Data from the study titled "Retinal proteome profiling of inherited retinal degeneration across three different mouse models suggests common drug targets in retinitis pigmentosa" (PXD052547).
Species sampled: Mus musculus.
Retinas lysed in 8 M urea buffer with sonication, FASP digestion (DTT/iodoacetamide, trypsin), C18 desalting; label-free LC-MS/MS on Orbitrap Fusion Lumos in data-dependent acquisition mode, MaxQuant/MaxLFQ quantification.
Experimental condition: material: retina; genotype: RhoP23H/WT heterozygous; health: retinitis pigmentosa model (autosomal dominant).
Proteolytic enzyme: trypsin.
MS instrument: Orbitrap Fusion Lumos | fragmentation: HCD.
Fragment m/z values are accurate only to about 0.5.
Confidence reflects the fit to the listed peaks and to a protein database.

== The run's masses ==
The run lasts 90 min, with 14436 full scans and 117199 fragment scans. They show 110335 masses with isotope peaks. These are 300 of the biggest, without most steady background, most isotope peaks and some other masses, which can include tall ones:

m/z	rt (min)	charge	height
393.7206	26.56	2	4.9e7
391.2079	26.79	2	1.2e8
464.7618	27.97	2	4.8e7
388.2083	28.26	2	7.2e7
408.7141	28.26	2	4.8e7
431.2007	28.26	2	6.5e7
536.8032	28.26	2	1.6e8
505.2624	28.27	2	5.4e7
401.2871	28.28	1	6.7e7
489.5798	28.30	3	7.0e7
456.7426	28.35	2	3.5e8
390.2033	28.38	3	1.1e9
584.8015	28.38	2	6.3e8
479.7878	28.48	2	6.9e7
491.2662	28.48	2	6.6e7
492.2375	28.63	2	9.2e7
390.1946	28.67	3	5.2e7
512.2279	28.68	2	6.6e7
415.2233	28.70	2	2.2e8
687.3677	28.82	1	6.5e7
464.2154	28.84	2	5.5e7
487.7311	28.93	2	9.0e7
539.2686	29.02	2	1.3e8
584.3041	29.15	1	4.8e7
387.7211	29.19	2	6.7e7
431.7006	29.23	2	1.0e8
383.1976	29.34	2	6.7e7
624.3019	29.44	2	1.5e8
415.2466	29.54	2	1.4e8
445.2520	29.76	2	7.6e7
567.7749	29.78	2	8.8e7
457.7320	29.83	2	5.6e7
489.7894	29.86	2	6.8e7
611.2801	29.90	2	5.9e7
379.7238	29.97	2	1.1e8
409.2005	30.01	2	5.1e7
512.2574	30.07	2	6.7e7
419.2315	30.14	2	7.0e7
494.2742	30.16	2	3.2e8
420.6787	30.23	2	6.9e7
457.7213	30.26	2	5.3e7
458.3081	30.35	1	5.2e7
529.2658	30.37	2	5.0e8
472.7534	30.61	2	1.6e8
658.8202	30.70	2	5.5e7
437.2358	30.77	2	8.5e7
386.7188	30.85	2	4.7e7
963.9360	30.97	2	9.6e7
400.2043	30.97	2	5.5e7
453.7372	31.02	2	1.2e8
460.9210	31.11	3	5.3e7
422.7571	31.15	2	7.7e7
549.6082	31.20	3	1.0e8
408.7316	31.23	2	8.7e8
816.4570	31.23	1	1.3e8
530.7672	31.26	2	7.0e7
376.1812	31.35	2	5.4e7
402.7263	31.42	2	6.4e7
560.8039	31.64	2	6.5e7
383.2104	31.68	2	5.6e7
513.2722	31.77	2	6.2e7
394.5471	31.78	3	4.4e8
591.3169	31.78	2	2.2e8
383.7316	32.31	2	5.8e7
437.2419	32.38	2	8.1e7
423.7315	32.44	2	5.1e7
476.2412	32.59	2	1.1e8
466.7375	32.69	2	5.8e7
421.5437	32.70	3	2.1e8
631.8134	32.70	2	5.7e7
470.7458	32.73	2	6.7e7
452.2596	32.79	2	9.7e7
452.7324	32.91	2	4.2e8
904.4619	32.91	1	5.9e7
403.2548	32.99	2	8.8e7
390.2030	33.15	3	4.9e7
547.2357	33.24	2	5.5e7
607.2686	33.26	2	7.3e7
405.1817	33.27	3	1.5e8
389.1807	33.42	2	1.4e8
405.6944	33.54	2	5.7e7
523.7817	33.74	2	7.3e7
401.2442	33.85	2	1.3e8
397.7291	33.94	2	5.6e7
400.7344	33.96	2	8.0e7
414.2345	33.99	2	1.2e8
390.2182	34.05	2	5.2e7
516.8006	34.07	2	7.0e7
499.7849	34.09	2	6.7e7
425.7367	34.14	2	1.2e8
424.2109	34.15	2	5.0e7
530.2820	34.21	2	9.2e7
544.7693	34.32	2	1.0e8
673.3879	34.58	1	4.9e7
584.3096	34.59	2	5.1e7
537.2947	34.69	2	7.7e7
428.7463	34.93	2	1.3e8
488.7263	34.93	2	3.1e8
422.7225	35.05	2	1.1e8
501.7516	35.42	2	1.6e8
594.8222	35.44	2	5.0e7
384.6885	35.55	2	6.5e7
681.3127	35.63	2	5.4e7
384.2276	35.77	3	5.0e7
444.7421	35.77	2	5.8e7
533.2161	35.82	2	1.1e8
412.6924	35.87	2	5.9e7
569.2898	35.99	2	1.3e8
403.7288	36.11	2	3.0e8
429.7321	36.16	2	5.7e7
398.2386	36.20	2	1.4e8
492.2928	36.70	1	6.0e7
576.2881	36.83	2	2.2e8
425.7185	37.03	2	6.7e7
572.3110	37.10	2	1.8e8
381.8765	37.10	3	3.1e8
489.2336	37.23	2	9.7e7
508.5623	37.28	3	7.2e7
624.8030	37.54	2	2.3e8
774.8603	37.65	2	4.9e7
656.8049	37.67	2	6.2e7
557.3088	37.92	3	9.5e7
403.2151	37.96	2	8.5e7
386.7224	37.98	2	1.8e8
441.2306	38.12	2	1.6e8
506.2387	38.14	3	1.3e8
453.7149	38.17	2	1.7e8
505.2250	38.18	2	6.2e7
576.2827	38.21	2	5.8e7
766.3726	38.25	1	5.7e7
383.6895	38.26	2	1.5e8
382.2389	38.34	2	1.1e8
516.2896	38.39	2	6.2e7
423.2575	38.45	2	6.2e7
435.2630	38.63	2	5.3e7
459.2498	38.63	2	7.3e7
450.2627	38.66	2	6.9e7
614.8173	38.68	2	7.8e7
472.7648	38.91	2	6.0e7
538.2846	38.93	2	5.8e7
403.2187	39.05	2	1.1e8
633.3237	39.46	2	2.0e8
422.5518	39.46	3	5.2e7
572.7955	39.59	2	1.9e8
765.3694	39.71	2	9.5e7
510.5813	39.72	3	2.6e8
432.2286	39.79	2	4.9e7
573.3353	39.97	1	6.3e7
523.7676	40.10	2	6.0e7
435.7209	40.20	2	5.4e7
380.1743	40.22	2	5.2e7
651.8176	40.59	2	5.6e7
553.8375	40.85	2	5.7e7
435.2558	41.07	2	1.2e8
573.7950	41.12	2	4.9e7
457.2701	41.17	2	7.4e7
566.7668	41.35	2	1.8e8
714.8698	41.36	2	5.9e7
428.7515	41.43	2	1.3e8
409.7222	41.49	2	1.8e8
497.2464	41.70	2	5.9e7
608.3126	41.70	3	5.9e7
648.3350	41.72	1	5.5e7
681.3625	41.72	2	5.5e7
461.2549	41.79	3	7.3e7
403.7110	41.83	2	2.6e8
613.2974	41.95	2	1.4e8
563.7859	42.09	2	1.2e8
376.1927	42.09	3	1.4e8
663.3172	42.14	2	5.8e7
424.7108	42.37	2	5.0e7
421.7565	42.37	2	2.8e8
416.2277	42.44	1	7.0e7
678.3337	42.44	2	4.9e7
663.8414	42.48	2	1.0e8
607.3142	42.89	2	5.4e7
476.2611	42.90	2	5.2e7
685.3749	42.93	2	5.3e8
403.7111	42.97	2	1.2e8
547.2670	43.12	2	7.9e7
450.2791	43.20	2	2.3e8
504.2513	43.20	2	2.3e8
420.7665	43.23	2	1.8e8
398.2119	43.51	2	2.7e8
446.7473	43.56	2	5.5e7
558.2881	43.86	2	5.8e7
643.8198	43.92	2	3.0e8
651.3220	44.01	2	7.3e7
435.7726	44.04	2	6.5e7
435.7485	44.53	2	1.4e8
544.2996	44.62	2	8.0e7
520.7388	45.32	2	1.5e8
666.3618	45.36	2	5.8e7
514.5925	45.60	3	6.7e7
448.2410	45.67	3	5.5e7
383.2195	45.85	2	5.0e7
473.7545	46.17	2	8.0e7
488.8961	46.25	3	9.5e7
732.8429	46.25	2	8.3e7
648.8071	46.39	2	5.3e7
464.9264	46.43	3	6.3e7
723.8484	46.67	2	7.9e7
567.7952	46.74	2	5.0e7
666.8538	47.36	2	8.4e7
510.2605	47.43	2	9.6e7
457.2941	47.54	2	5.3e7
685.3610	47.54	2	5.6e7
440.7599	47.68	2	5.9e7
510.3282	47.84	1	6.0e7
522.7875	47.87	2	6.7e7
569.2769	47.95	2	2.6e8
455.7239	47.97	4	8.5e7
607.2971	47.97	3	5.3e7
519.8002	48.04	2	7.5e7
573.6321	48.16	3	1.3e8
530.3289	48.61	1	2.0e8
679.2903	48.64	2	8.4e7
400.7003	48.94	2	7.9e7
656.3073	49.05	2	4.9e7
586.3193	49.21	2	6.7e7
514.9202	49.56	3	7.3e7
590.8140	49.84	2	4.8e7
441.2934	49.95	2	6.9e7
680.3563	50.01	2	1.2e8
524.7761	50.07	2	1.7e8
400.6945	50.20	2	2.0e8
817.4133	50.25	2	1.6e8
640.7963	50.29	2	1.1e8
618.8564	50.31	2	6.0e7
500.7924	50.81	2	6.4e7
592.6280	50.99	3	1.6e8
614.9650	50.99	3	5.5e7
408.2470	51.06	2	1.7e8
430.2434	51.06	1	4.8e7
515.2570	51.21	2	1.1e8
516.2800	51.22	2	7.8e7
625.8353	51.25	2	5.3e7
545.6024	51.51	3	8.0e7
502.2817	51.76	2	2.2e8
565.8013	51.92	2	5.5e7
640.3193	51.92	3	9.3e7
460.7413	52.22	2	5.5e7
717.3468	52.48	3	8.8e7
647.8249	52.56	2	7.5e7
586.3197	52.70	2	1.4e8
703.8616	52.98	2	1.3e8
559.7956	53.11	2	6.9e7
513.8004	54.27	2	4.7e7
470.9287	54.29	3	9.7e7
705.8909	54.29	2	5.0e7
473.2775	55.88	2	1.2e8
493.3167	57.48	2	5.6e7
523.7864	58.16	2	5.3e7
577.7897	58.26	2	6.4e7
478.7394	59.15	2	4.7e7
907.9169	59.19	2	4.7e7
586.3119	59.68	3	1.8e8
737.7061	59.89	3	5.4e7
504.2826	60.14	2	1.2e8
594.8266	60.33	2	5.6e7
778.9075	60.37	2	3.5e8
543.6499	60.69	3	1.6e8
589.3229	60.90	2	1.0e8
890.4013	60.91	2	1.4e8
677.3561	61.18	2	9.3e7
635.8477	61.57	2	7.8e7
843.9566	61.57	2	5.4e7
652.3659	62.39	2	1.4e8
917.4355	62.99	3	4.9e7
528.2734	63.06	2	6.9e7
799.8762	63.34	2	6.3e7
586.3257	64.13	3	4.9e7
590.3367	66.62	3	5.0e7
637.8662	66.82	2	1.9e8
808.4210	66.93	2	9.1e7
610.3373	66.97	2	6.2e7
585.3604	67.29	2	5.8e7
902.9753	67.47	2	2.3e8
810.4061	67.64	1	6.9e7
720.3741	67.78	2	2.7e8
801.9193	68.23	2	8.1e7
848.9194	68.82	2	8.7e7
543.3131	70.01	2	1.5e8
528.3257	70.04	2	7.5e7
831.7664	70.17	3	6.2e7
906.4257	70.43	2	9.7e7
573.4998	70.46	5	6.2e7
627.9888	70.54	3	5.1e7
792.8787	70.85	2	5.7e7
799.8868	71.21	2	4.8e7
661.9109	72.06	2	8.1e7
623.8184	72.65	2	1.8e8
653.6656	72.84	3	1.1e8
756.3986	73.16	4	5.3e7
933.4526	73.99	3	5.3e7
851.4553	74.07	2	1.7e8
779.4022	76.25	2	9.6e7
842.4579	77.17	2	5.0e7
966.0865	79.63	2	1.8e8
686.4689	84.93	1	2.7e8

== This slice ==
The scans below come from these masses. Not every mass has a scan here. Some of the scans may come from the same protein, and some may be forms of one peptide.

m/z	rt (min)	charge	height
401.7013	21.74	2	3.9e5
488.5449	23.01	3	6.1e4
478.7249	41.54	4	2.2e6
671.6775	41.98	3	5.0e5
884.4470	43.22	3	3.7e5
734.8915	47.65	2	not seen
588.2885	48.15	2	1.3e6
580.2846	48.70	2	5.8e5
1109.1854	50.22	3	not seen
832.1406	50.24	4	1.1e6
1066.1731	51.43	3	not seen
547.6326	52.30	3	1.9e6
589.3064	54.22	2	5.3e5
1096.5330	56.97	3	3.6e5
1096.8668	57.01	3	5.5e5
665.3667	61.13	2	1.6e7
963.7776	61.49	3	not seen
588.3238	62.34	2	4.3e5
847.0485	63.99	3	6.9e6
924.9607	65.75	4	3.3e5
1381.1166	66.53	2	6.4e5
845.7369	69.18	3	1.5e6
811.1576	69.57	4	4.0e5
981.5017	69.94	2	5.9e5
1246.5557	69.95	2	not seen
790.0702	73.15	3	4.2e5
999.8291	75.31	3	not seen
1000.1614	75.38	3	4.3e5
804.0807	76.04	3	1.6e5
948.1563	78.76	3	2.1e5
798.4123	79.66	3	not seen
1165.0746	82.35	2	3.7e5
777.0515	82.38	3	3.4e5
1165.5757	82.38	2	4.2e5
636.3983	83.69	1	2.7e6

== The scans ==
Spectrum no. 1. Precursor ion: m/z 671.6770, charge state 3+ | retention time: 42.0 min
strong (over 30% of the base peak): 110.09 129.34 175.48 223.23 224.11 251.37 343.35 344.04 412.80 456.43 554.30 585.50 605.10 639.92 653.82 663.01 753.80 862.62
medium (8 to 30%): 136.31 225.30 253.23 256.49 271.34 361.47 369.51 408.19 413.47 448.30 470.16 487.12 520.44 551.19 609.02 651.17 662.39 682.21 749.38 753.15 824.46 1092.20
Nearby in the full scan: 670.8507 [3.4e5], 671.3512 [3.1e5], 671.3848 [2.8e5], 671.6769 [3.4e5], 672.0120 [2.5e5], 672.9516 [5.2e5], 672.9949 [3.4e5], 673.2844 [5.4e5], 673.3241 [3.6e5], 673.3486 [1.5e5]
Ion assignments:
mz,ion
175.48,y1+
343.35,y3+
456.43,y4+
585.50,y5+
862.62,y8+
554.30,b6+
824.46,b10+
412.80,b10++
448.30,b11++
605.10,b14++
551.19,y10-H2O++
136.31,imm Y
Peptide: KGPEAAGAAAAQQGGYEIPAR
Estimated confidence: 0.99
Source protein: Kinesin light chain 3 (Klc3, Q91W40)

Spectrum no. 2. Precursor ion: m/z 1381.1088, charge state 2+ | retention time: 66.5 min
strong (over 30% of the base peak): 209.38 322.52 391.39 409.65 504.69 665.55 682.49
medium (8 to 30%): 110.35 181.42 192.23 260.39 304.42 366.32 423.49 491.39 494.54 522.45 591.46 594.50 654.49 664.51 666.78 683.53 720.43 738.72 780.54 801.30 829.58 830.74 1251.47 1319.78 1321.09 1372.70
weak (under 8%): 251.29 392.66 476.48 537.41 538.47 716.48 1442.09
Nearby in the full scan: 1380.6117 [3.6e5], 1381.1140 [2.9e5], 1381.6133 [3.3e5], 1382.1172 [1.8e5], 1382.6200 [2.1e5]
Ion assignments:
mz,ion
260.39,y2+
423.49,y3+
537.41,y4+
594.50,y5+
665.55,y6+
780.54,y7+
209.38,b2+
322.52,b3+
522.45,b5+
682.49,b6+
829.58,b7+
1319.78,b11+
192.23,b2-NH3+
304.42,b3-H2O+
391.39,b4-H2O+
664.51,b6-H2O+
181.42,a2+
494.54,a5+
654.49,a6+
110.35,imm H
683.53,b6+ M+1
830.74,b7+ M+1
Peptide: AHLSIC(+57.02)FPDYDGPN(+0.98)TYEDAGNYIK
Estimated confidence: 0.70
Competing matches: AHLSIC(+57.02)FPDYDGPNTYEDAGNYIK as its M+1 isotope 0.15
Source protein: Guanine nucleotide-binding protein G(t) subunit alpha-1 (Gnat1, P20612)

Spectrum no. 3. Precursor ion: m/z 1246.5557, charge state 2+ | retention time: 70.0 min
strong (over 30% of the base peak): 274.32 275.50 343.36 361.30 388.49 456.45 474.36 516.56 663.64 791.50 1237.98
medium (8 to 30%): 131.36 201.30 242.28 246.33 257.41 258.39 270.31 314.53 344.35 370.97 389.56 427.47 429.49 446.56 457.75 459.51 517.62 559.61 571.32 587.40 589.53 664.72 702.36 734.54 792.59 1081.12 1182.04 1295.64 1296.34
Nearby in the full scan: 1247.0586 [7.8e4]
Ion assignments:
mz,ion
388.49,y3+
459.51,y4+
516.56,y5+
663.64,y6+
734.54,y7+
791.50,y8+
1295.64,y12+
274.32,b2+
361.30,b3+
474.36,b4+
587.40,b5+
702.36,b6+
257.41,y2-H2O+
343.36,b3-H2O+
456.45,b4-H2O+
246.33,a2+
446.56,a4+
559.61,a5+
389.56,y3+ M+1
517.62,y5+ M+1
664.72,y6+ M+1
792.59,y8+ M+1
Peptide: LC(+57.02)SLLDSEDYNTC(+57.02)EGAFGALQK as its M+1 isotope
Estimated confidence: 0.60
Competing matches: LC(+57.02)SLLDSEDYN(+0.98)TC(+57.02)EGAFGALQK 0.25; something unlisted 0.15
Deamidation and a 13C precursor both add about 1 Da.
Source protein: Transportin-1 (Tnpo1, Q8BFY9)

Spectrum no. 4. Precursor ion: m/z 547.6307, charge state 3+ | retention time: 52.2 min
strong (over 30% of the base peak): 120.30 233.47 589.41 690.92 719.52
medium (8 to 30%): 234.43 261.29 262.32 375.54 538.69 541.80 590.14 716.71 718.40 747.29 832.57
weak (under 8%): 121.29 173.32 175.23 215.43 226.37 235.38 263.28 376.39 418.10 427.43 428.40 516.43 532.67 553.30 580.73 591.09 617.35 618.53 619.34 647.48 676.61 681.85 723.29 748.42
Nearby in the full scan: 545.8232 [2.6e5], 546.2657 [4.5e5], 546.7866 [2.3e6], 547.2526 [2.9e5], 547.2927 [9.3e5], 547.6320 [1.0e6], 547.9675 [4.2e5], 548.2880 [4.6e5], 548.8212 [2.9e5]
Ion assignments:
mz,ion
175.23,y1+
516.43,y4+
716.71,y6+
427.43,y7++
589.41,y10++
647.48,y11++
690.92,y12++
747.29,y13++
261.29,b2+
233.47,a2+
120.30,imm F
Peptide: FLSDPQ(+0.98)VHTVLVER
Estimated confidence: 0.50
Competing matches: FLSDPQVHTVLVER as its M+1 isotope 0.35; something unlisted 0.15
Deamidation and a 13C precursor both add about 1 Da.
Source protein: Cytoplasmic dynein 1 heavy chain 1 (Dync1h1, Q9JHU4)

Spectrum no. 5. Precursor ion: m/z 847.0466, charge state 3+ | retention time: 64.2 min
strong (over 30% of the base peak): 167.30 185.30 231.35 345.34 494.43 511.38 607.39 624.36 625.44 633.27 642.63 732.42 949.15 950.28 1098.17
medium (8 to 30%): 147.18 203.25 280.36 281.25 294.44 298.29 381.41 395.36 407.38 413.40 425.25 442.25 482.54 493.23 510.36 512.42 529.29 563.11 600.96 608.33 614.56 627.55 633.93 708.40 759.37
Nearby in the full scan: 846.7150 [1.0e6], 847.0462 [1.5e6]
Ion assignments:
mz,ion
294.44,y2+
381.41,y3+
482.54,y4+
642.63,y5+
600.96,y15+++
633.27,y16+++
732.42,y19+++
231.35,b2+
345.34,b3+
511.38,b5-H2O+
203.25,a2+
614.56,a6+
949.15,y16++ or b17++
Peptide: DDNPSLPPFERPEAEAMC(+57.02)TSFK as its M+1 isotope
Estimated confidence: 0.40
Competing matches: something unlisted 0.60
Source protein: Albumin (Alb, P07724), if the peptide is right

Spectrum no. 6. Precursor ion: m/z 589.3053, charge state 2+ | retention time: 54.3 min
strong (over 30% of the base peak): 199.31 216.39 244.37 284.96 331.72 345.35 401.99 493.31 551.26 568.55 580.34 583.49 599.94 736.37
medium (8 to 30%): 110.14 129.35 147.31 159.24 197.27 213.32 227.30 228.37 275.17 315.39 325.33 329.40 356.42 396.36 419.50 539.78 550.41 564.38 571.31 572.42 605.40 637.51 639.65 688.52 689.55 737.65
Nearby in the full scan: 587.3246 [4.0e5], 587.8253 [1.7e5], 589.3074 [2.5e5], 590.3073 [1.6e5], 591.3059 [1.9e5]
Ion assignments:
mz,ion
147.31,y1+
419.50,y4+
605.40,y5+
736.37,y6+
216.39,b2+
329.40,b3+
580.34,prec-H2O++
159.24,imm W
Peptide: SQILMWSANK
Estimated confidence: 0.99
Source protein: Cone cGMP-specific 3',5'-cyclic phosphodiesterase subunit alpha' (Pde6c, Q91ZQ1)

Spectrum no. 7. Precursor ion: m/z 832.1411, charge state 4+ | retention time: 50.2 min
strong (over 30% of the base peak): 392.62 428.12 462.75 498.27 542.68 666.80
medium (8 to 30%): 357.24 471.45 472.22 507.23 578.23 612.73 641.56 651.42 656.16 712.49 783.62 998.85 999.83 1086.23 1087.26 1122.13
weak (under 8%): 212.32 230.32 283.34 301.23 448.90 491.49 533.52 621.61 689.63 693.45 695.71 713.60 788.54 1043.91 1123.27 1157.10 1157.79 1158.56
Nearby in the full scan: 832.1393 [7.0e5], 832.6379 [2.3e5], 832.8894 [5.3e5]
Ion assignments:
mz,ion
491.49,y4+
651.42,y5+
788.54,y6+
666.80,y19+++
1086.23,y21++
1157.10,y23++
641.56,b7+
712.49,b8+
783.62,b9+
392.62,b9++
428.12,b10++
471.45,b11++
507.23,b12++
542.68,b13++
578.23,b14++
621.61,b15++
656.16,b16-H2O++
Peptide: RPAASSAAAASAAASSPAGGGGEAQELLEHC(+57.02)GVC(+57.02)R as its M+1 isotope
Estimated confidence: 0.65
Competing matches: something unlisted 0.35
Source protein: Transcription intermediary factor 1-beta (Trim28, Q62318), if the peptide is right

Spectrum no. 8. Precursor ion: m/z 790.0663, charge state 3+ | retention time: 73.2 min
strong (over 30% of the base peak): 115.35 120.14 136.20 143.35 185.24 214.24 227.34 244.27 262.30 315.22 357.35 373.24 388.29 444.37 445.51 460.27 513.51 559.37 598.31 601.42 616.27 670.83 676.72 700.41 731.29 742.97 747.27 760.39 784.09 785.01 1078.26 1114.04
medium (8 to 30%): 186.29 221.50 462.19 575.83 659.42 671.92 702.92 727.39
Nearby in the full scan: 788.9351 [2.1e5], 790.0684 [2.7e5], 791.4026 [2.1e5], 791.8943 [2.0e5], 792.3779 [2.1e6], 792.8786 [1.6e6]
Ion assignments: nothing assigned
Peptide: no reliable match

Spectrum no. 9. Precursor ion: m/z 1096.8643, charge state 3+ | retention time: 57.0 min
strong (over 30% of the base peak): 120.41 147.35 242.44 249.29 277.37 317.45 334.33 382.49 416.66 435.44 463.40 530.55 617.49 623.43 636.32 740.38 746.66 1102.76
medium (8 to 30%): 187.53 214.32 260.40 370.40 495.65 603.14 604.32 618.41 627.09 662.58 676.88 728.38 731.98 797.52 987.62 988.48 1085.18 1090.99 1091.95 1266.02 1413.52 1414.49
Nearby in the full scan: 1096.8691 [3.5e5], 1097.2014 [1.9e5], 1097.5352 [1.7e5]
Ion assignments:
mz,ion
147.35,y1+
260.40,y2+
317.45,y3+
416.66,y4+
530.55,y5+
617.49,y6+
746.66,y7+
987.62,y9+
1102.76,y10+
1266.02,y11+
1413.52,y26++
277.37,b2+
334.33,b3+
463.40,b4+
627.09,b12++
242.44,y2-H2O+
249.29,a2+
435.44,b8++ or a4+
1090.99,prec-H2O+++
120.41,imm F
618.41,y6+ M+1
Peptide: FEGEPATHTQPGVQLQSNTYDLQESNVGLK as its M+1 isotope
Estimated confidence: 0.30
Competing matches: FEGEPATHTQ(+0.98)PGVQLQSNTYDLQESNVGLK 0.25; FEGEPATHTQPGVQLQSN(+0.98)TYDLQESNVGLK 0.15; FEGEPATHTQPGVQ(+0.98)LQSNTYDLQESNVGLK 0.05; something unlisted 0.25
Source protein: Septin-6 (Septin6, Q9R1T4), if the peptide is right

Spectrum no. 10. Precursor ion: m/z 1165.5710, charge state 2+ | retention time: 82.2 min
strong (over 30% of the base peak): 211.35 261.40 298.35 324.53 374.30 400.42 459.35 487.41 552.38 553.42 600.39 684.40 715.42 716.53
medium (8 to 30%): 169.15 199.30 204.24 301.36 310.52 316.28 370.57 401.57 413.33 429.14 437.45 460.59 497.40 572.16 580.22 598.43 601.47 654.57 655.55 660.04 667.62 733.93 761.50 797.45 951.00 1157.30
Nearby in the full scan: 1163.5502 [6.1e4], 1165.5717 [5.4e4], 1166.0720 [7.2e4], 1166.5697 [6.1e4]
Ion assignments:
mz,ion
310.52,y2+
684.40,y5+
797.45,y6+
261.40,b2+
374.30,b3+
487.41,b4+
600.39,b5+
715.42,b6+
459.35,a4+
601.47,b5+ M+1
716.53,b6+ M+1
Peptide: YPLIIDPSGQATEFIMNEYK as its M+1 isotope
Estimated confidence: 0.70
Competing matches: YPLIIDPSGQ(+0.98)ATEFIMNEYK 0.15
Deamidation and a 13C precursor both add about 1 Da.
Source protein: Cytoplasmic dynein 1 heavy chain 1 (Dync1h1, Q9JHU4)

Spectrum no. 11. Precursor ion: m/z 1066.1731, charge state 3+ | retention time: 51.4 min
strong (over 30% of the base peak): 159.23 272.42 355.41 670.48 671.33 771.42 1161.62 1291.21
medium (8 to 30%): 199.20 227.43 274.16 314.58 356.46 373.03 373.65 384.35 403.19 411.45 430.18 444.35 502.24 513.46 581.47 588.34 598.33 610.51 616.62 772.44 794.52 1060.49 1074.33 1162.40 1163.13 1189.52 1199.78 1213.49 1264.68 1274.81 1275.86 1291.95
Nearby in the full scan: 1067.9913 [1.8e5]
Ion assignments:
mz,ion
272.42,y2+
444.35,y4+
670.48,y6+
771.42,y7+
1161.62,y11+
581.47,y11++
1274.81,y12+
502.24,b4+
616.62,b5+
1213.49,b23++
598.33,b5-H2O+
588.34,a5+
355.41,b3-H2O+ or y3-H2O+
159.23,imm W
671.33,y6+ M+1
772.44,y7+ M+1
Peptide: VSWENPSPEKPSAPESAQLSSSETPEATPR as its M+1 isotope
Estimated confidence: 0.60
Competing matches: VSWENPSPEKPSAPESAQ(+0.98)LSSSETPEATPR 0.25; something unlisted 0.15
Deamidation and a 13C precursor both add about 1 Da.
Source protein: Pleckstrin homology domain-containing family O member 2 (Plekho2, Q8K124)

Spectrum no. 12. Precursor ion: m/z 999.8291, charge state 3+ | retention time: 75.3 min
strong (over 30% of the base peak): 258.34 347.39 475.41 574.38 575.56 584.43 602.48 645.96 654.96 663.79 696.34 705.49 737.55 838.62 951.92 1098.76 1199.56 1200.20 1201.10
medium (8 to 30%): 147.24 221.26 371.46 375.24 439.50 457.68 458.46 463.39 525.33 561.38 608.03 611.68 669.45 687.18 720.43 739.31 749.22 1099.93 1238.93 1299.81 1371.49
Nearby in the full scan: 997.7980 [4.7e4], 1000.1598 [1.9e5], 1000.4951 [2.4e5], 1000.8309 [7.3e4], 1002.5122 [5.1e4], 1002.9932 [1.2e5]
Ion assignments:
mz,ion
147.24,y1+
347.39,y3+
475.41,y4+
574.38,y5+
737.55,y6+
838.62,y7+
951.92,y8+
1098.76,y9+
1199.56,y10+
258.34,b2+
371.46,b3+
584.43,b10++
1238.93,b11+
663.79,b12++
458.46,y4-NH3+
720.43,y6-NH3+
1099.93,y9+ M+1
Peptide: QELEQHSVDTASTSDAVTFITYVQSLK
Estimated confidence: 0.99
Source protein: Cytoplasmic dynein 1 heavy chain 1 (Dync1h1, Q9JHU4)

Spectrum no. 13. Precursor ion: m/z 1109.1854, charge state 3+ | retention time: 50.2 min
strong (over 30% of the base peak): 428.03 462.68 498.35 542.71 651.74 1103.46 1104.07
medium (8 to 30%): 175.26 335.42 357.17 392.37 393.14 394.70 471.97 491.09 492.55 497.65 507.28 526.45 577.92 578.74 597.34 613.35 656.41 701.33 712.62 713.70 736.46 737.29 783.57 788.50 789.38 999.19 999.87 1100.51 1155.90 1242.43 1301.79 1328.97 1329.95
Ion assignments:
mz,ion
175.26,y1+
335.42,y2+
651.74,y5+
788.50,y6+
999.87,y19++
712.62,b8+
357.17,b8++
783.57,b9+
392.37,b9++
428.03,b10++
542.71,b13++
577.92,b14++
1328.97,b16+
1103.46,prec-H2O+++
789.38,y6+ M+1
1329.95,b16+ M+1
Peptide: RPAASSAAAASAAASSPAGGGGEAQ(+0.98)ELLEHC(+57.02)GVC(+57.02)R
Estimated confidence: 0.20
Competing matches: RPAASSAAAASAAASSPAGGGGEAQELLEHC(+57.02)GVC(+57.02)R as its M+1 isotope 0.15; something unlisted 0.65
Source protein: Transcription intermediary factor 1-beta (Trim28, Q62318), if the peptide is right

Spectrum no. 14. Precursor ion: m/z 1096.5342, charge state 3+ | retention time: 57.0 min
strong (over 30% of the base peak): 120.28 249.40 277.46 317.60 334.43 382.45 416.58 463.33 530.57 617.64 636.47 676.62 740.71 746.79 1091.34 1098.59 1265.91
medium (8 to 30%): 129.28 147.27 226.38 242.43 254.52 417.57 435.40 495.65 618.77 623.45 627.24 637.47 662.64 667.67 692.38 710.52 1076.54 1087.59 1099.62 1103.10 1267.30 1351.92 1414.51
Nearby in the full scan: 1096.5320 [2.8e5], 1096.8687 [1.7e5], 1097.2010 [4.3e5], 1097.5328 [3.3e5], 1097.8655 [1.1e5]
Ion assignments:
mz,ion
147.27,y1+
317.60,y3+
416.58,y4+
530.57,y5+
617.64,y6+
746.79,y7+
1265.91,y11+
277.46,b2+
334.43,b3+
463.33,b4+
1098.59,b10+
627.24,b12++
1351.92,b13+
676.62,b13++
740.71,b14++
129.28,y1-H2O+
242.43,y2-H2O+
667.67,b13-H2O++
249.40,a2+
435.40,b8++ or a4+
120.28,imm F
618.77,y6+ M+1
1099.62,b10+ M+1
Peptide: FEGEPATHTQPGVQLQSNTYDLQESNVGLK
Estimated confidence: 0.99
Source protein: Septin-6 (Septin6, Q9R1T4)

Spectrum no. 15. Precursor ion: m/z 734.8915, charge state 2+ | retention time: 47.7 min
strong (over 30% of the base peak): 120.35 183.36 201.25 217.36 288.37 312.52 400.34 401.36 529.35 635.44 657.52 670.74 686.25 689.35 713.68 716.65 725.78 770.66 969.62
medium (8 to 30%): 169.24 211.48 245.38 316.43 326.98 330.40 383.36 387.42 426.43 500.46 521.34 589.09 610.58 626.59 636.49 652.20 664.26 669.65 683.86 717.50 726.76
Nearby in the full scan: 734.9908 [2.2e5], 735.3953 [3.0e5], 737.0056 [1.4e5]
Ion assignments:
mz,ion
400.34,y3+
529.35,y4+
657.52,y5+
770.66,y6+
969.62,y9+
201.25,b2+
330.40,b3+
401.36,b4+
500.46,b5+
669.65,y13-H2O++
383.36,b4-H2O+ or y3-NH3+
725.78,prec-H2O++
Peptide: LSEAVGAALQEPQR
Estimated confidence: 0.99
Source protein: Solute carrier family 18 member 3 (Slc18a3, Q3TYJ1)

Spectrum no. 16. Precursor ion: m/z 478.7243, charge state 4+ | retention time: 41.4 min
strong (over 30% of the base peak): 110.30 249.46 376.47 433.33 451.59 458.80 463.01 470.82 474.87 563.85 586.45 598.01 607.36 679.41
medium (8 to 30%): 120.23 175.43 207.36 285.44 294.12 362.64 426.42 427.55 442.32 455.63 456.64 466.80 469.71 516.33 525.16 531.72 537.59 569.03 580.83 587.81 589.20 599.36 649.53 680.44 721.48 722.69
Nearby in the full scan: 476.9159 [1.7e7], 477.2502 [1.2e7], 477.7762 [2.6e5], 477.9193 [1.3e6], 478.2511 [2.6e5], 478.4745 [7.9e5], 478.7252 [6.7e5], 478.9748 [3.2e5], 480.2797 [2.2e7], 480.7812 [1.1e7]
Ion assignments:
mz,ion
426.42,y3+
586.45,y4+
580.83,y9++
649.53,y10++
598.01,b10-H2O++
294.12,y2-H2O+ or y4++
110.30,imm H
Peptide: M(+15.99)HESLHLFNSIC(+57.02)NHR as its M+1 isotope
Estimated confidence: 0.70
Competing matches: M(+15.99)HESLHLFN(+0.98)SIC(+57.02)NHR 0.10; something unlisted 0.20
Deamidation and a 13C precursor both add about 1 Da.
Source protein: Guanine nucleotide-binding protein G(t) subunit alpha-1 (Gnat1, P20612)

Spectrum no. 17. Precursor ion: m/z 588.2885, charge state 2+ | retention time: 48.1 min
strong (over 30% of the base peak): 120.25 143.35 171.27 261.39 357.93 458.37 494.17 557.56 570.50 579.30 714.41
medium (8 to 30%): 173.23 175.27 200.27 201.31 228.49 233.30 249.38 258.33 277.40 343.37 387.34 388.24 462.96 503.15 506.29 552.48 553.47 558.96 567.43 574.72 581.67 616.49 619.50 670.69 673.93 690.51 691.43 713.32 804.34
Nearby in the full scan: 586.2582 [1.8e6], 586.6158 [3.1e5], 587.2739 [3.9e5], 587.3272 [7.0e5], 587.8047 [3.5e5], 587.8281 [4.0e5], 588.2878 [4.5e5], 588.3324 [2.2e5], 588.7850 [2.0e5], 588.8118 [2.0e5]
Ion assignments:
mz,ion
175.27,y1+
387.34,y3+
458.37,y4+
557.56,y5+
670.69,y6+
277.40,b2+
506.29,b4+
619.50,b5+
249.38,a2+
579.30,prec-H2O++
Peptide: FEDNLVAPDR
Estimated confidence: 0.99
Source protein: Cone cGMP-specific 3',5'-cyclic phosphodiesterase subunit alpha' (Pde6c, Q91ZQ1)

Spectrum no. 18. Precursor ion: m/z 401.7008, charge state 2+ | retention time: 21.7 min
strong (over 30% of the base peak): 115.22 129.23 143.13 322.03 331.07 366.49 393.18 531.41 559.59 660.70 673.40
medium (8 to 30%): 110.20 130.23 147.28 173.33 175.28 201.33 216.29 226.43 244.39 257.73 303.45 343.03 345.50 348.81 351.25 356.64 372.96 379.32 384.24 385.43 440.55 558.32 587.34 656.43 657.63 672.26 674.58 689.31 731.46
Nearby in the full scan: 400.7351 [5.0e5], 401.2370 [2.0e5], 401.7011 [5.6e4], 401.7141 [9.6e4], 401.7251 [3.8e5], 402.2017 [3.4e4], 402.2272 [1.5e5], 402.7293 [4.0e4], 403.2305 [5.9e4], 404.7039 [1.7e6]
Ion assignments:
mz,ion
147.28,y1+
244.39,y2+
587.34,y5+
216.29,b2+
331.07,b3+
559.59,b5+
656.43,b6+
129.23,y1-H2O+
303.45,a3+
393.18,prec-H2O++
Peptide: QSDDLPK
Estimated confidence: 0.55
Competing matches: something unlisted 0.45
Source protein: HAUS augmin-like complex subunit 7 (Haus7, Q8BKT8), if the peptide is right

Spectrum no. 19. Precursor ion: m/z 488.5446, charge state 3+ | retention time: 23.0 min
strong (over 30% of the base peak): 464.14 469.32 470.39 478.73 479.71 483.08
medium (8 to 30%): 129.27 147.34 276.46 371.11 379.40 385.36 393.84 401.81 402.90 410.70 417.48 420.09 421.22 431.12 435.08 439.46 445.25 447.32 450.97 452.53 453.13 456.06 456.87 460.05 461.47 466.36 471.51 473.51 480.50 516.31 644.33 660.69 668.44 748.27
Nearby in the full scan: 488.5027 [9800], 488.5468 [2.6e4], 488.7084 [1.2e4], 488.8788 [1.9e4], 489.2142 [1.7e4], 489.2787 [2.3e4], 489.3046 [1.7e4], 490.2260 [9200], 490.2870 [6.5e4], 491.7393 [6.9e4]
Ion assignments:
mz,ion
385.36,y3+
516.31,y4+
644.33,y6+
402.90,y7++
460.05,y8++
668.44,y12++
410.70,b7++
439.46,b8++
401.81,b7-H2O++
Peptide: KGAC(+57.02)ENC(+57.02)GAMTHK
Estimated confidence: 0.99
Source protein: Pre-mRNA-splicing factor SLU7 (Slu7, Q8BHJ9)

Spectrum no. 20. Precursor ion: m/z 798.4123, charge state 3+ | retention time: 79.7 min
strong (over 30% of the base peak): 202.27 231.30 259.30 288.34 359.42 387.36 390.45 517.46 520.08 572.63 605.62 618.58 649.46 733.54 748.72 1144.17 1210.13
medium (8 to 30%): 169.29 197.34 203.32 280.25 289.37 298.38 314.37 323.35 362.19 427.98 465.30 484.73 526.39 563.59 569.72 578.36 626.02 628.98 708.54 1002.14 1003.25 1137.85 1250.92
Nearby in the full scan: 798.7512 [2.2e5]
Ion assignments:
mz,ion
289.37,y2+
517.46,y4+
618.58,y5+
733.54,y6+
572.63,y10++
628.98,y11++
202.27,b2+
259.30,b3+
390.45,b4+
427.98,b10++
520.08,b12++
1137.85,b13+
569.72,b13++
1250.92,b14+
626.02,b14++
231.30,a3+
Peptide: NSGMPPGAAAIAVLPVTLDTPMNR
Estimated confidence: 0.90
Source protein: Dihydropteridine reductase (Qdpr, Q8BVI4)

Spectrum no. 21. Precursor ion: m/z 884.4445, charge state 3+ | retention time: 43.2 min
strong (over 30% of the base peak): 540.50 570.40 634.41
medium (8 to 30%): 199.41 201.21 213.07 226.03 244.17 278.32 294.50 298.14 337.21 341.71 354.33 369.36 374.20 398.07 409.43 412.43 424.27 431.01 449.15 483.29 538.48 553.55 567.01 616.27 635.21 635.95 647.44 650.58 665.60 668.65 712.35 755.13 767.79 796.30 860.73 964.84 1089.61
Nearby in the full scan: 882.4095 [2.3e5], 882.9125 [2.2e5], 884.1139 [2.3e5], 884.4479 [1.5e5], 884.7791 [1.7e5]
Ion assignments:
mz,ion
294.50,y2+
409.43,y3+
634.41,y5+
431.01,y7++
369.36,b3+
298.14,b5++
398.07,b7++
964.84,b9+
483.29,b9++
767.79,b14++
796.30,b15++
665.60,a6+
860.73,y7+ or b16++
635.21,y5+ M+1
Peptide: VLRPQVTAVAQQNQGEAPEPQDM(+15.99)K as its M+1 isotope
Estimated confidence: 0.40
Competing matches: VLRPQVTAVAQQN(+0.98)QGEAPEPQDM(+15.99)K 0.10; VLRPQVTAVAQQNQ(+0.98)GEAPEPQDM(+15.99)K 0.10; VLRPQ(+0.98)VTAVAQQNQGEAPEPQDM(+15.99)K 0.10; something unlisted 0.30
Source protein: Cytoplasmic dynein 1 heavy chain 1 (Dync1h1, Q9JHU4), if the peptide is right

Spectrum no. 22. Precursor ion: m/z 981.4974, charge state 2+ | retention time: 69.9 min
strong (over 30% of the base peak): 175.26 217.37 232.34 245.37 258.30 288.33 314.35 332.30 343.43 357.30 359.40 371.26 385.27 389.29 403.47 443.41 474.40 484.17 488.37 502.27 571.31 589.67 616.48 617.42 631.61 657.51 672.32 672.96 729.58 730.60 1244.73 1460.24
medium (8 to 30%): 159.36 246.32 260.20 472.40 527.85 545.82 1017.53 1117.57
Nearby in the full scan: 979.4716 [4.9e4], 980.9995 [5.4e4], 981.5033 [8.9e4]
Ion assignments:
mz,ion
175.26,y1+
288.33,y2+
359.40,y3+
488.37,y4+
616.48,y5+
729.58,y6+
1017.53,y8+
1244.73,y10+
245.37,b2+
332.30,b3+
403.47,b4+
502.27,b5+
314.35,b3-H2O+
385.27,b4-H2O+
217.37,a2+
474.40,a5+
617.42,y5+ M+1
Peptide: MLSAVSQQVQC(+57.02)IQEALR as its M+1 isotope
Estimated confidence: 0.70
Competing matches: MLSAVSQ(+0.98)QVQC(+57.02)IQEALR 0.15; something unlisted 0.15
Source protein: Cytoplasmic dynein 1 heavy chain 1 (Dync1h1, Q9JHU4), if the peptide is right

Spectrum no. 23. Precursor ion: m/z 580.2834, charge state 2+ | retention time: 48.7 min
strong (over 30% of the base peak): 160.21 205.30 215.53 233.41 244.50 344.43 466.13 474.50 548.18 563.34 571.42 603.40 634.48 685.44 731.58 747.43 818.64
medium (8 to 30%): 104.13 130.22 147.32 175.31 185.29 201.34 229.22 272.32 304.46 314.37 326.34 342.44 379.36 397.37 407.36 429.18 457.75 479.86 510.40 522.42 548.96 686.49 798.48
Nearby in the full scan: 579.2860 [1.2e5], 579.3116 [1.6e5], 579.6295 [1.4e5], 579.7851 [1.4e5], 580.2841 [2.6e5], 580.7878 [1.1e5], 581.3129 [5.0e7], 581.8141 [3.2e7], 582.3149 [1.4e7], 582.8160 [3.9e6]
Ion assignments:
mz,ion
175.31,y1+
304.46,y2+
474.50,y4+
603.40,y5+
731.58,y6+
818.64,y7+
229.22,b2+
342.44,b3+
429.18,b4+
201.34,a2+
314.37,a3+
571.42,prec-H2O++
Peptide: (+42.01)-GEISQEAVER
Estimated confidence: 0.99
Source protein: Cone cGMP-specific 3',5'-cyclic phosphodiesterase subunit alpha' (Pde6c, Q91ZQ1)

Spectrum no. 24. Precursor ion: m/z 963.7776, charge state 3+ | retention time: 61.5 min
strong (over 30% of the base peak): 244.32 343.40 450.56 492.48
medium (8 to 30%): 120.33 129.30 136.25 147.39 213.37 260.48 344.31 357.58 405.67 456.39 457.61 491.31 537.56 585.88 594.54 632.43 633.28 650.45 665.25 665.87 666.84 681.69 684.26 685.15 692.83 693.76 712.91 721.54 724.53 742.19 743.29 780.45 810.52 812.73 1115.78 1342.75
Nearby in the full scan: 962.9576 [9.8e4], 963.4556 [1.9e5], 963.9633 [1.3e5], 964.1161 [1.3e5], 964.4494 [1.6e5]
Ion assignments:
mz,ion
147.39,y1+
260.48,y2+
594.54,y5+
780.45,y7+
721.54,y13++
450.56,b4+
650.45,b6+
810.52,b7+
724.53,b12++
129.30,y1-H2O+
684.26,y12-H2O++
537.56,y4+ or b5+
120.33,imm F
136.25,imm Y
Peptide: KAHLSIC(+57.02)FPDYDGPNTYEDAGNYIK as its M+1 isotope
Estimated confidence: 0.85
Competing matches: something unlisted 0.15
Source protein: Guanine nucleotide-binding protein G(t) subunit alpha-1 (Gnat1, P20612)

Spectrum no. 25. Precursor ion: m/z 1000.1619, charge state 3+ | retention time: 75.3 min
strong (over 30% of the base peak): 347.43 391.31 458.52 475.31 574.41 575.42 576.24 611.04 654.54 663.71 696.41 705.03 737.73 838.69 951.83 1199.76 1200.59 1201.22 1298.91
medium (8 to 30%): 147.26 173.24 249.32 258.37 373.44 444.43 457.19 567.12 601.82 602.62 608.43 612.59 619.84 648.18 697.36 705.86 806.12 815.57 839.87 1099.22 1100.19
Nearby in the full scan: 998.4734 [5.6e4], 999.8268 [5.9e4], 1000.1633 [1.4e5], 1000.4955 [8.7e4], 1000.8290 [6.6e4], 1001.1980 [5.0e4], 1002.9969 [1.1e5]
Ion assignments:
mz,ion
147.26,y1+
347.43,y3+
475.31,y4+
574.41,y5+
737.73,y6+
838.69,y7+
951.83,y8+
1199.76,y10+
1298.91,y11+
258.37,b2+
619.84,b11++
663.71,b12++
705.03,b13-H2O++
806.12,b15-H2O++
839.87,y7+ M+1
1200.59,y10+ M+1
Peptide: QELEQHSVDTASTSDAVTFITYVQSLK as its M+1 isotope
Estimated confidence: 0.85
Competing matches: something unlisted 0.15
Source protein: Cytoplasmic dynein 1 heavy chain 1 (Dync1h1, Q9JHU4)

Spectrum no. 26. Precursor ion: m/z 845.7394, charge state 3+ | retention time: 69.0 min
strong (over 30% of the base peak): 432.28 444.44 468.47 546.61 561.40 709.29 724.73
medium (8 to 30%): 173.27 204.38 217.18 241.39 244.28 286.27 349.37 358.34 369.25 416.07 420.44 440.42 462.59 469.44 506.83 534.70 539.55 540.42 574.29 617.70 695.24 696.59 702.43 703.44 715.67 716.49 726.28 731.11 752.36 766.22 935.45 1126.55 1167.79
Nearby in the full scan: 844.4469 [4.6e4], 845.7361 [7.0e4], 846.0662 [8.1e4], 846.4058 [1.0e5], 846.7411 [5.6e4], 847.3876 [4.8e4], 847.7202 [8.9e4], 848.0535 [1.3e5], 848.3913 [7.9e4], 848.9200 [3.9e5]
Ion assignments: nothing assigned
Peptide: not identified

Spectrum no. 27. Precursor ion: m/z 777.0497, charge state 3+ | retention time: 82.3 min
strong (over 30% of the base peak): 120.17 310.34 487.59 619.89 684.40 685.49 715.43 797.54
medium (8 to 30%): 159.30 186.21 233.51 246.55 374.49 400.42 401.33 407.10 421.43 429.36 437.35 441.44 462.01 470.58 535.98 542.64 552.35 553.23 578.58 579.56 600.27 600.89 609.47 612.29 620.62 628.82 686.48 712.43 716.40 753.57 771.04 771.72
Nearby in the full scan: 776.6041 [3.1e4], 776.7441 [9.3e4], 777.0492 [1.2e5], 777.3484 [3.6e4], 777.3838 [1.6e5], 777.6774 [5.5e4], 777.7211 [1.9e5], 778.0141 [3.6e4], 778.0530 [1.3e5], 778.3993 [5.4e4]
Ion assignments:
mz,ion
310.34,y2+
553.23,y4+
684.40,y5+
797.54,y6+
374.49,b3+
487.59,b4+
715.43,b6+
578.58,b11++
628.82,b12++
619.89,b12-H2O++
120.17,imm F
685.49,y5+ M+1
716.40,b6+ M+1
Peptide: YPLIIDPSGQATEFIMNEYK
Estimated confidence: 0.90
Source protein: Cytoplasmic dynein 1 heavy chain 1 (Dync1h1, Q9JHU4)

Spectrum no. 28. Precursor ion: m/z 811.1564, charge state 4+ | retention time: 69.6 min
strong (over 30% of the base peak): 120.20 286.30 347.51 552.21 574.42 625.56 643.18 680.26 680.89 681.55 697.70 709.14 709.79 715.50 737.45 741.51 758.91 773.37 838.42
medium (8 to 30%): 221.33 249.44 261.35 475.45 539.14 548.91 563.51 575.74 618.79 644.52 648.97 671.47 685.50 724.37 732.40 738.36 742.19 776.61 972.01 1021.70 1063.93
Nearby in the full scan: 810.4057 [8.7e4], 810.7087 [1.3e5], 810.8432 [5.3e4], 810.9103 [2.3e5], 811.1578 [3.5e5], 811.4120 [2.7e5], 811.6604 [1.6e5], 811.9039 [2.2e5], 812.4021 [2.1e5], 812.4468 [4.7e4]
Ion assignments:
mz,ion
347.51,y3+
475.45,y4+
574.42,y5+
737.45,y6+
838.42,y7+
685.50,y12++
741.51,b13++
972.01,b18++
1021.70,b19++
681.55,b19+++
715.50,b20+++ or a6+
120.20,imm F
738.36,y6+ M+1
Peptide: SRQELEQHSVDTASTSDAVTFITYVQSLK as its M+1 isotope
Estimated confidence: 0.90
Source protein: Cytoplasmic dynein 1 heavy chain 1 (Dync1h1, Q9JHU4)

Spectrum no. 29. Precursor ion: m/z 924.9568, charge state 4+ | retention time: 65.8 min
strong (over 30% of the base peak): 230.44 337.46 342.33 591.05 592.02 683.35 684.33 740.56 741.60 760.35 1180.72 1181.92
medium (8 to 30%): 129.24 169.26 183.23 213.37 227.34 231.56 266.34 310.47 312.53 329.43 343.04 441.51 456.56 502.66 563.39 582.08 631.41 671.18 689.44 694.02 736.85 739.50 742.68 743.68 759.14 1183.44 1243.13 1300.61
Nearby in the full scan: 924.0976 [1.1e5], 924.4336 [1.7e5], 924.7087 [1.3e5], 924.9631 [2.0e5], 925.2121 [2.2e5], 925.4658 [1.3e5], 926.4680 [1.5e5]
Ion assignments:
mz,ion
329.43,y3+
683.35,y7+
342.33,y7++
740.56,y8+
1180.72,y12+
591.05,y12++
689.44,b6+
760.35,b7+
1181.92,y12+ M+1
Peptide: EEETEAAIGAPPAAPEGPETKPVLMPLTEGPGAEGPR as its M+1 isotope
Estimated confidence: 0.35
Competing matches: something unlisted 0.65
Source protein: Transcription intermediary factor 1-beta (Trim28, Q62318), if the peptide is right

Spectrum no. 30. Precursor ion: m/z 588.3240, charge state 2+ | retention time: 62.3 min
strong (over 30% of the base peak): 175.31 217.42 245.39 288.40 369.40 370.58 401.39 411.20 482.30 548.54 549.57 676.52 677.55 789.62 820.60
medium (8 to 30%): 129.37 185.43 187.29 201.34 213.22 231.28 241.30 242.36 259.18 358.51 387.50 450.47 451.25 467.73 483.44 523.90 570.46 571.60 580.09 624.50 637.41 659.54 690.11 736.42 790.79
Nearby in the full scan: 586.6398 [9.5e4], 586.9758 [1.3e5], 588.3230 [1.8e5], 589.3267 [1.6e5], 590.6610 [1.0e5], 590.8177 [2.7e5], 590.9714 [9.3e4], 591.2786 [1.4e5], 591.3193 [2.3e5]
Ion assignments:
mz,ion
175.31,y1+
288.40,y2+
401.39,y3+
548.54,y4+
676.52,y5+
789.62,y6+
523.90,y8++
259.18,b2+
659.54,y5-NH3+
241.30,b2-H2O+
369.40,b3-H2O+
231.28,a2+
370.58,b3-H2O+ M+1
677.55,y5+ M+1
790.79,y6+ M+1
Peptide: EEQLQFLIR
Estimated confidence: 0.99
Source protein: Phosphatidate cytidylyltransferase 1 (Cds1, P98191)

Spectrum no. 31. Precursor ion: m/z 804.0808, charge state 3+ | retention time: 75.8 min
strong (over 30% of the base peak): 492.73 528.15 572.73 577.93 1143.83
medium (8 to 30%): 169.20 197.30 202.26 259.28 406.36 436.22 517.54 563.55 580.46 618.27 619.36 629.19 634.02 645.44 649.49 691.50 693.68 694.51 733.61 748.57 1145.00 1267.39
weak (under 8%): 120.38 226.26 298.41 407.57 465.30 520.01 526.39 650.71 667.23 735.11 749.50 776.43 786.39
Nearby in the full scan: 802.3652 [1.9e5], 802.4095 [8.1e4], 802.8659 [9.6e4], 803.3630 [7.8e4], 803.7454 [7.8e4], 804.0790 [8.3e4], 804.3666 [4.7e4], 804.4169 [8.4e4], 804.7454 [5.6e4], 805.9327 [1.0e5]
Ion assignments:
mz,ion
517.54,y4+
618.27,y5+
733.61,y6+
1143.83,y10+
572.73,y10++
629.19,y11++
202.26,b2+
259.28,b3+
406.36,b4+
492.73,b11++
528.15,b12++
634.02,b14++
619.36,y5+ M+1
1145.00,y10+ M+1
Peptide: NSGM(+15.99)PPGAAAIAVLPVTLDTPMNR as its M+1 isotope
Estimated confidence: 0.55
Competing matches: N(+0.98)SGM(+15.99)PPGAAAIAVLPVTLDTPMNR 0.10; something unlisted 0.35
Deamidation and a 13C precursor both add about 1 Da.
Source protein: Dihydropteridine reductase (Qdpr, Q8BVI4), if the peptide is right

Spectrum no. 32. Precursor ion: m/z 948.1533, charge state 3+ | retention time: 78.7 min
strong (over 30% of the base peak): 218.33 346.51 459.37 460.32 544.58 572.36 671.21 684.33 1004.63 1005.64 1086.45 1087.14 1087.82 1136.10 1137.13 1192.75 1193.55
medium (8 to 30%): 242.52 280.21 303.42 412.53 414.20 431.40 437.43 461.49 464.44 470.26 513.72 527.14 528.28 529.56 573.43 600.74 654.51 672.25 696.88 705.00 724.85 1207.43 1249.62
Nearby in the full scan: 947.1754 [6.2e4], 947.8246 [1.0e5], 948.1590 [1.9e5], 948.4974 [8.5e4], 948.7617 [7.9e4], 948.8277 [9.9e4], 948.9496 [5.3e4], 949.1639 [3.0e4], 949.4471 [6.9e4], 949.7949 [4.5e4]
Ion assignments:
mz,ion
303.42,y2+
529.56,y4+
527.14,y8++
705.00,y12++
1086.45,y19++
724.85,y19+++
1136.10,y20++
1192.75,y21++
1249.62,y22++
218.33,b2+
346.51,b3+
459.37,b4+
572.36,b5+
431.40,a4+
654.51,b6-NH3+ or y11++
460.32,b4+ M+1
573.43,b5+ M+1
Peptide: GC(+57.02)QLLVYPGAFN(+0.98)LTTGPAHWELLQR
Estimated confidence: 0.55
Competing matches: GC(+57.02)QLLVYPGAFNLTTGPAHWELLQR as its M+1 isotope 0.05; GC(+57.02)QLLVYPGAFNLTTGPAHWELLQ(+0.98)R 0.05; something unlisted 0.35
Source protein: Omega-amidase NIT2 (Nit2, Q9JHW2), if the peptide is right

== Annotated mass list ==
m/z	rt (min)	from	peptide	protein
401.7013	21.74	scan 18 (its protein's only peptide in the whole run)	QSDDLPK (uncertain)	Haus7, if the peptide is right (rests on one peptide)
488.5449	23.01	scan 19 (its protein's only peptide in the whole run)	KGAC(+57.02)ENC(+57.02)GAMTHK	Slu7 (rests on one peptide)
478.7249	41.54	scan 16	M(+15.99)HESLHLFNSIC(+57.02)NHR as its M+1 isotope (uncertain)	Gnat1
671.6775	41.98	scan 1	KGPEAAGAAAAQQGGYEIPAR	Klc3
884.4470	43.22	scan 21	VLRPQVTAVAQQNQGEAPEPQDM(+15.99)K as its M+1 isotope (only a guess)	Dync1h1, if the peptide is right
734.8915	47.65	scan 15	LSEAVGAALQEPQR	Slc18a3
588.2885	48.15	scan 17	FEDNLVAPDR	Pde6c
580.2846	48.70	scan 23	(+42.01)-GEISQEAVER	Pde6c
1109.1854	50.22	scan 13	RPAASSAAAASAAASSPAGGGGEAQ(+0.98)ELLEHC(+57.02)GVC(+57.02)R (only a guess)	Trim28, if the peptide is right
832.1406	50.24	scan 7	RPAASSAAAASAAASSPAGGGGEAQELLEHC(+57.02)GVC(+57.02)R as its M+1 isotope (uncertain)	Trim28, if the peptide is right
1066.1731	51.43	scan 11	VSWENPSPEKPSAPESAQLSSSETPEATPR as its M+1 isotope (uncertain)	Plekho2
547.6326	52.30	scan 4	FLSDPQ(+0.98)VHTVLVER (uncertain)	Dync1h1
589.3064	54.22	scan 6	SQILMWSANK	Pde6c
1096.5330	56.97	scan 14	FEGEPATHTQPGVQLQSNTYDLQESNVGLK	Septin6
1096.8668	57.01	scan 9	FEGEPATHTQPGVQLQSNTYDLQESNVGLK as its M+1 isotope (only a guess)	Septin6, if the peptide is right
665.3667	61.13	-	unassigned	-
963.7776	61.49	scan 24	KAHLSIC(+57.02)FPDYDGPNTYEDAGNYIK as its M+1 isotope	Gnat1
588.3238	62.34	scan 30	EEQLQFLIR	Cds1
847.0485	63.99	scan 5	DDNPSLPPFERPEAEAMC(+57.02)TSFK as its M+1 isotope (only a guess)	Alb, if the peptide is right
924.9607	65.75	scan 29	EEETEAAIGAPPAAPEGPETKPVLMPLTEGPGAEGPR as its M+1 isotope (only a guess)	Trim28, if the peptide is right
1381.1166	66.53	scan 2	AHLSIC(+57.02)FPDYDGPN(+0.98)TYEDAGNYIK (modification uncertain)	Gnat1
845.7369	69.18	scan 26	unassigned	-
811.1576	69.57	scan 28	SRQELEQHSVDTASTSDAVTFITYVQSLK as its M+1 isotope	Dync1h1
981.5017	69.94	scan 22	MLSAVSQQVQC(+57.02)IQEALR as its M+1 isotope (uncertain)	Dync1h1, if the peptide is right
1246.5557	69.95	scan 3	LC(+57.02)SLLDSEDYNTC(+57.02)EGAFGALQK as its M+1 isotope (uncertain)	Tnpo1
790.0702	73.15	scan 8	unassigned	-
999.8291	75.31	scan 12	QELEQHSVDTASTSDAVTFITYVQSLK	Dync1h1
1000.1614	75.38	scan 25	QELEQHSVDTASTSDAVTFITYVQSLK as its M+1 isotope	Dync1h1
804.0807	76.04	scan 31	NSGM(+15.99)PPGAAAIAVLPVTLDTPMNR as its M+1 isotope (uncertain)	Qdpr, if the peptide is right
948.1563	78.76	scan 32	GC(+57.02)QLLVYPGAFN(+0.98)LTTGPAHWELLQR (uncertain)	Nit2, if the peptide is right
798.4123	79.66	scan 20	NSGMPPGAAAIAVLPVTLDTPMNR	Qdpr
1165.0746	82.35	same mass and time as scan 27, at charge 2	YPLIIDPSGQATEFIMNEYK	Dync1h1
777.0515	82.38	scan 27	YPLIIDPSGQATEFIMNEYK	Dync1h1
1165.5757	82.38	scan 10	YPLIIDPSGQATEFIMNEYK as its M+1 isotope (uncertain)	Dync1h1
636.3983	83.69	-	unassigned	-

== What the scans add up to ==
- Scans 2, 16 and 24: 3 peptides of Guanine nucleotide-binding protein G(t) subunit alpha-1 (Gnat1, P20612). These scans cover residues 239-253 and 276-300 of its 350 residues.
- Scans 4, 10, 12, 25, 27 and 28: 4 peptides of Cytoplasmic dynein 1 heavy chain 1 (Dync1h1, Q9JHU4). These scans cover residues 66-79, 1147-1175 and 3584-3603 of its 4644 residues. Scans 21 and 22 may belong here too.
- Scans 6, 17 and 23: 3 peptides of Cone cGMP-specific 3',5'-cyclic phosphodiesterase subunit alpha' (Pde6c, Q91ZQ1). These scans cover residues 2-11, 123-132 and 240-249 of its 861 residues.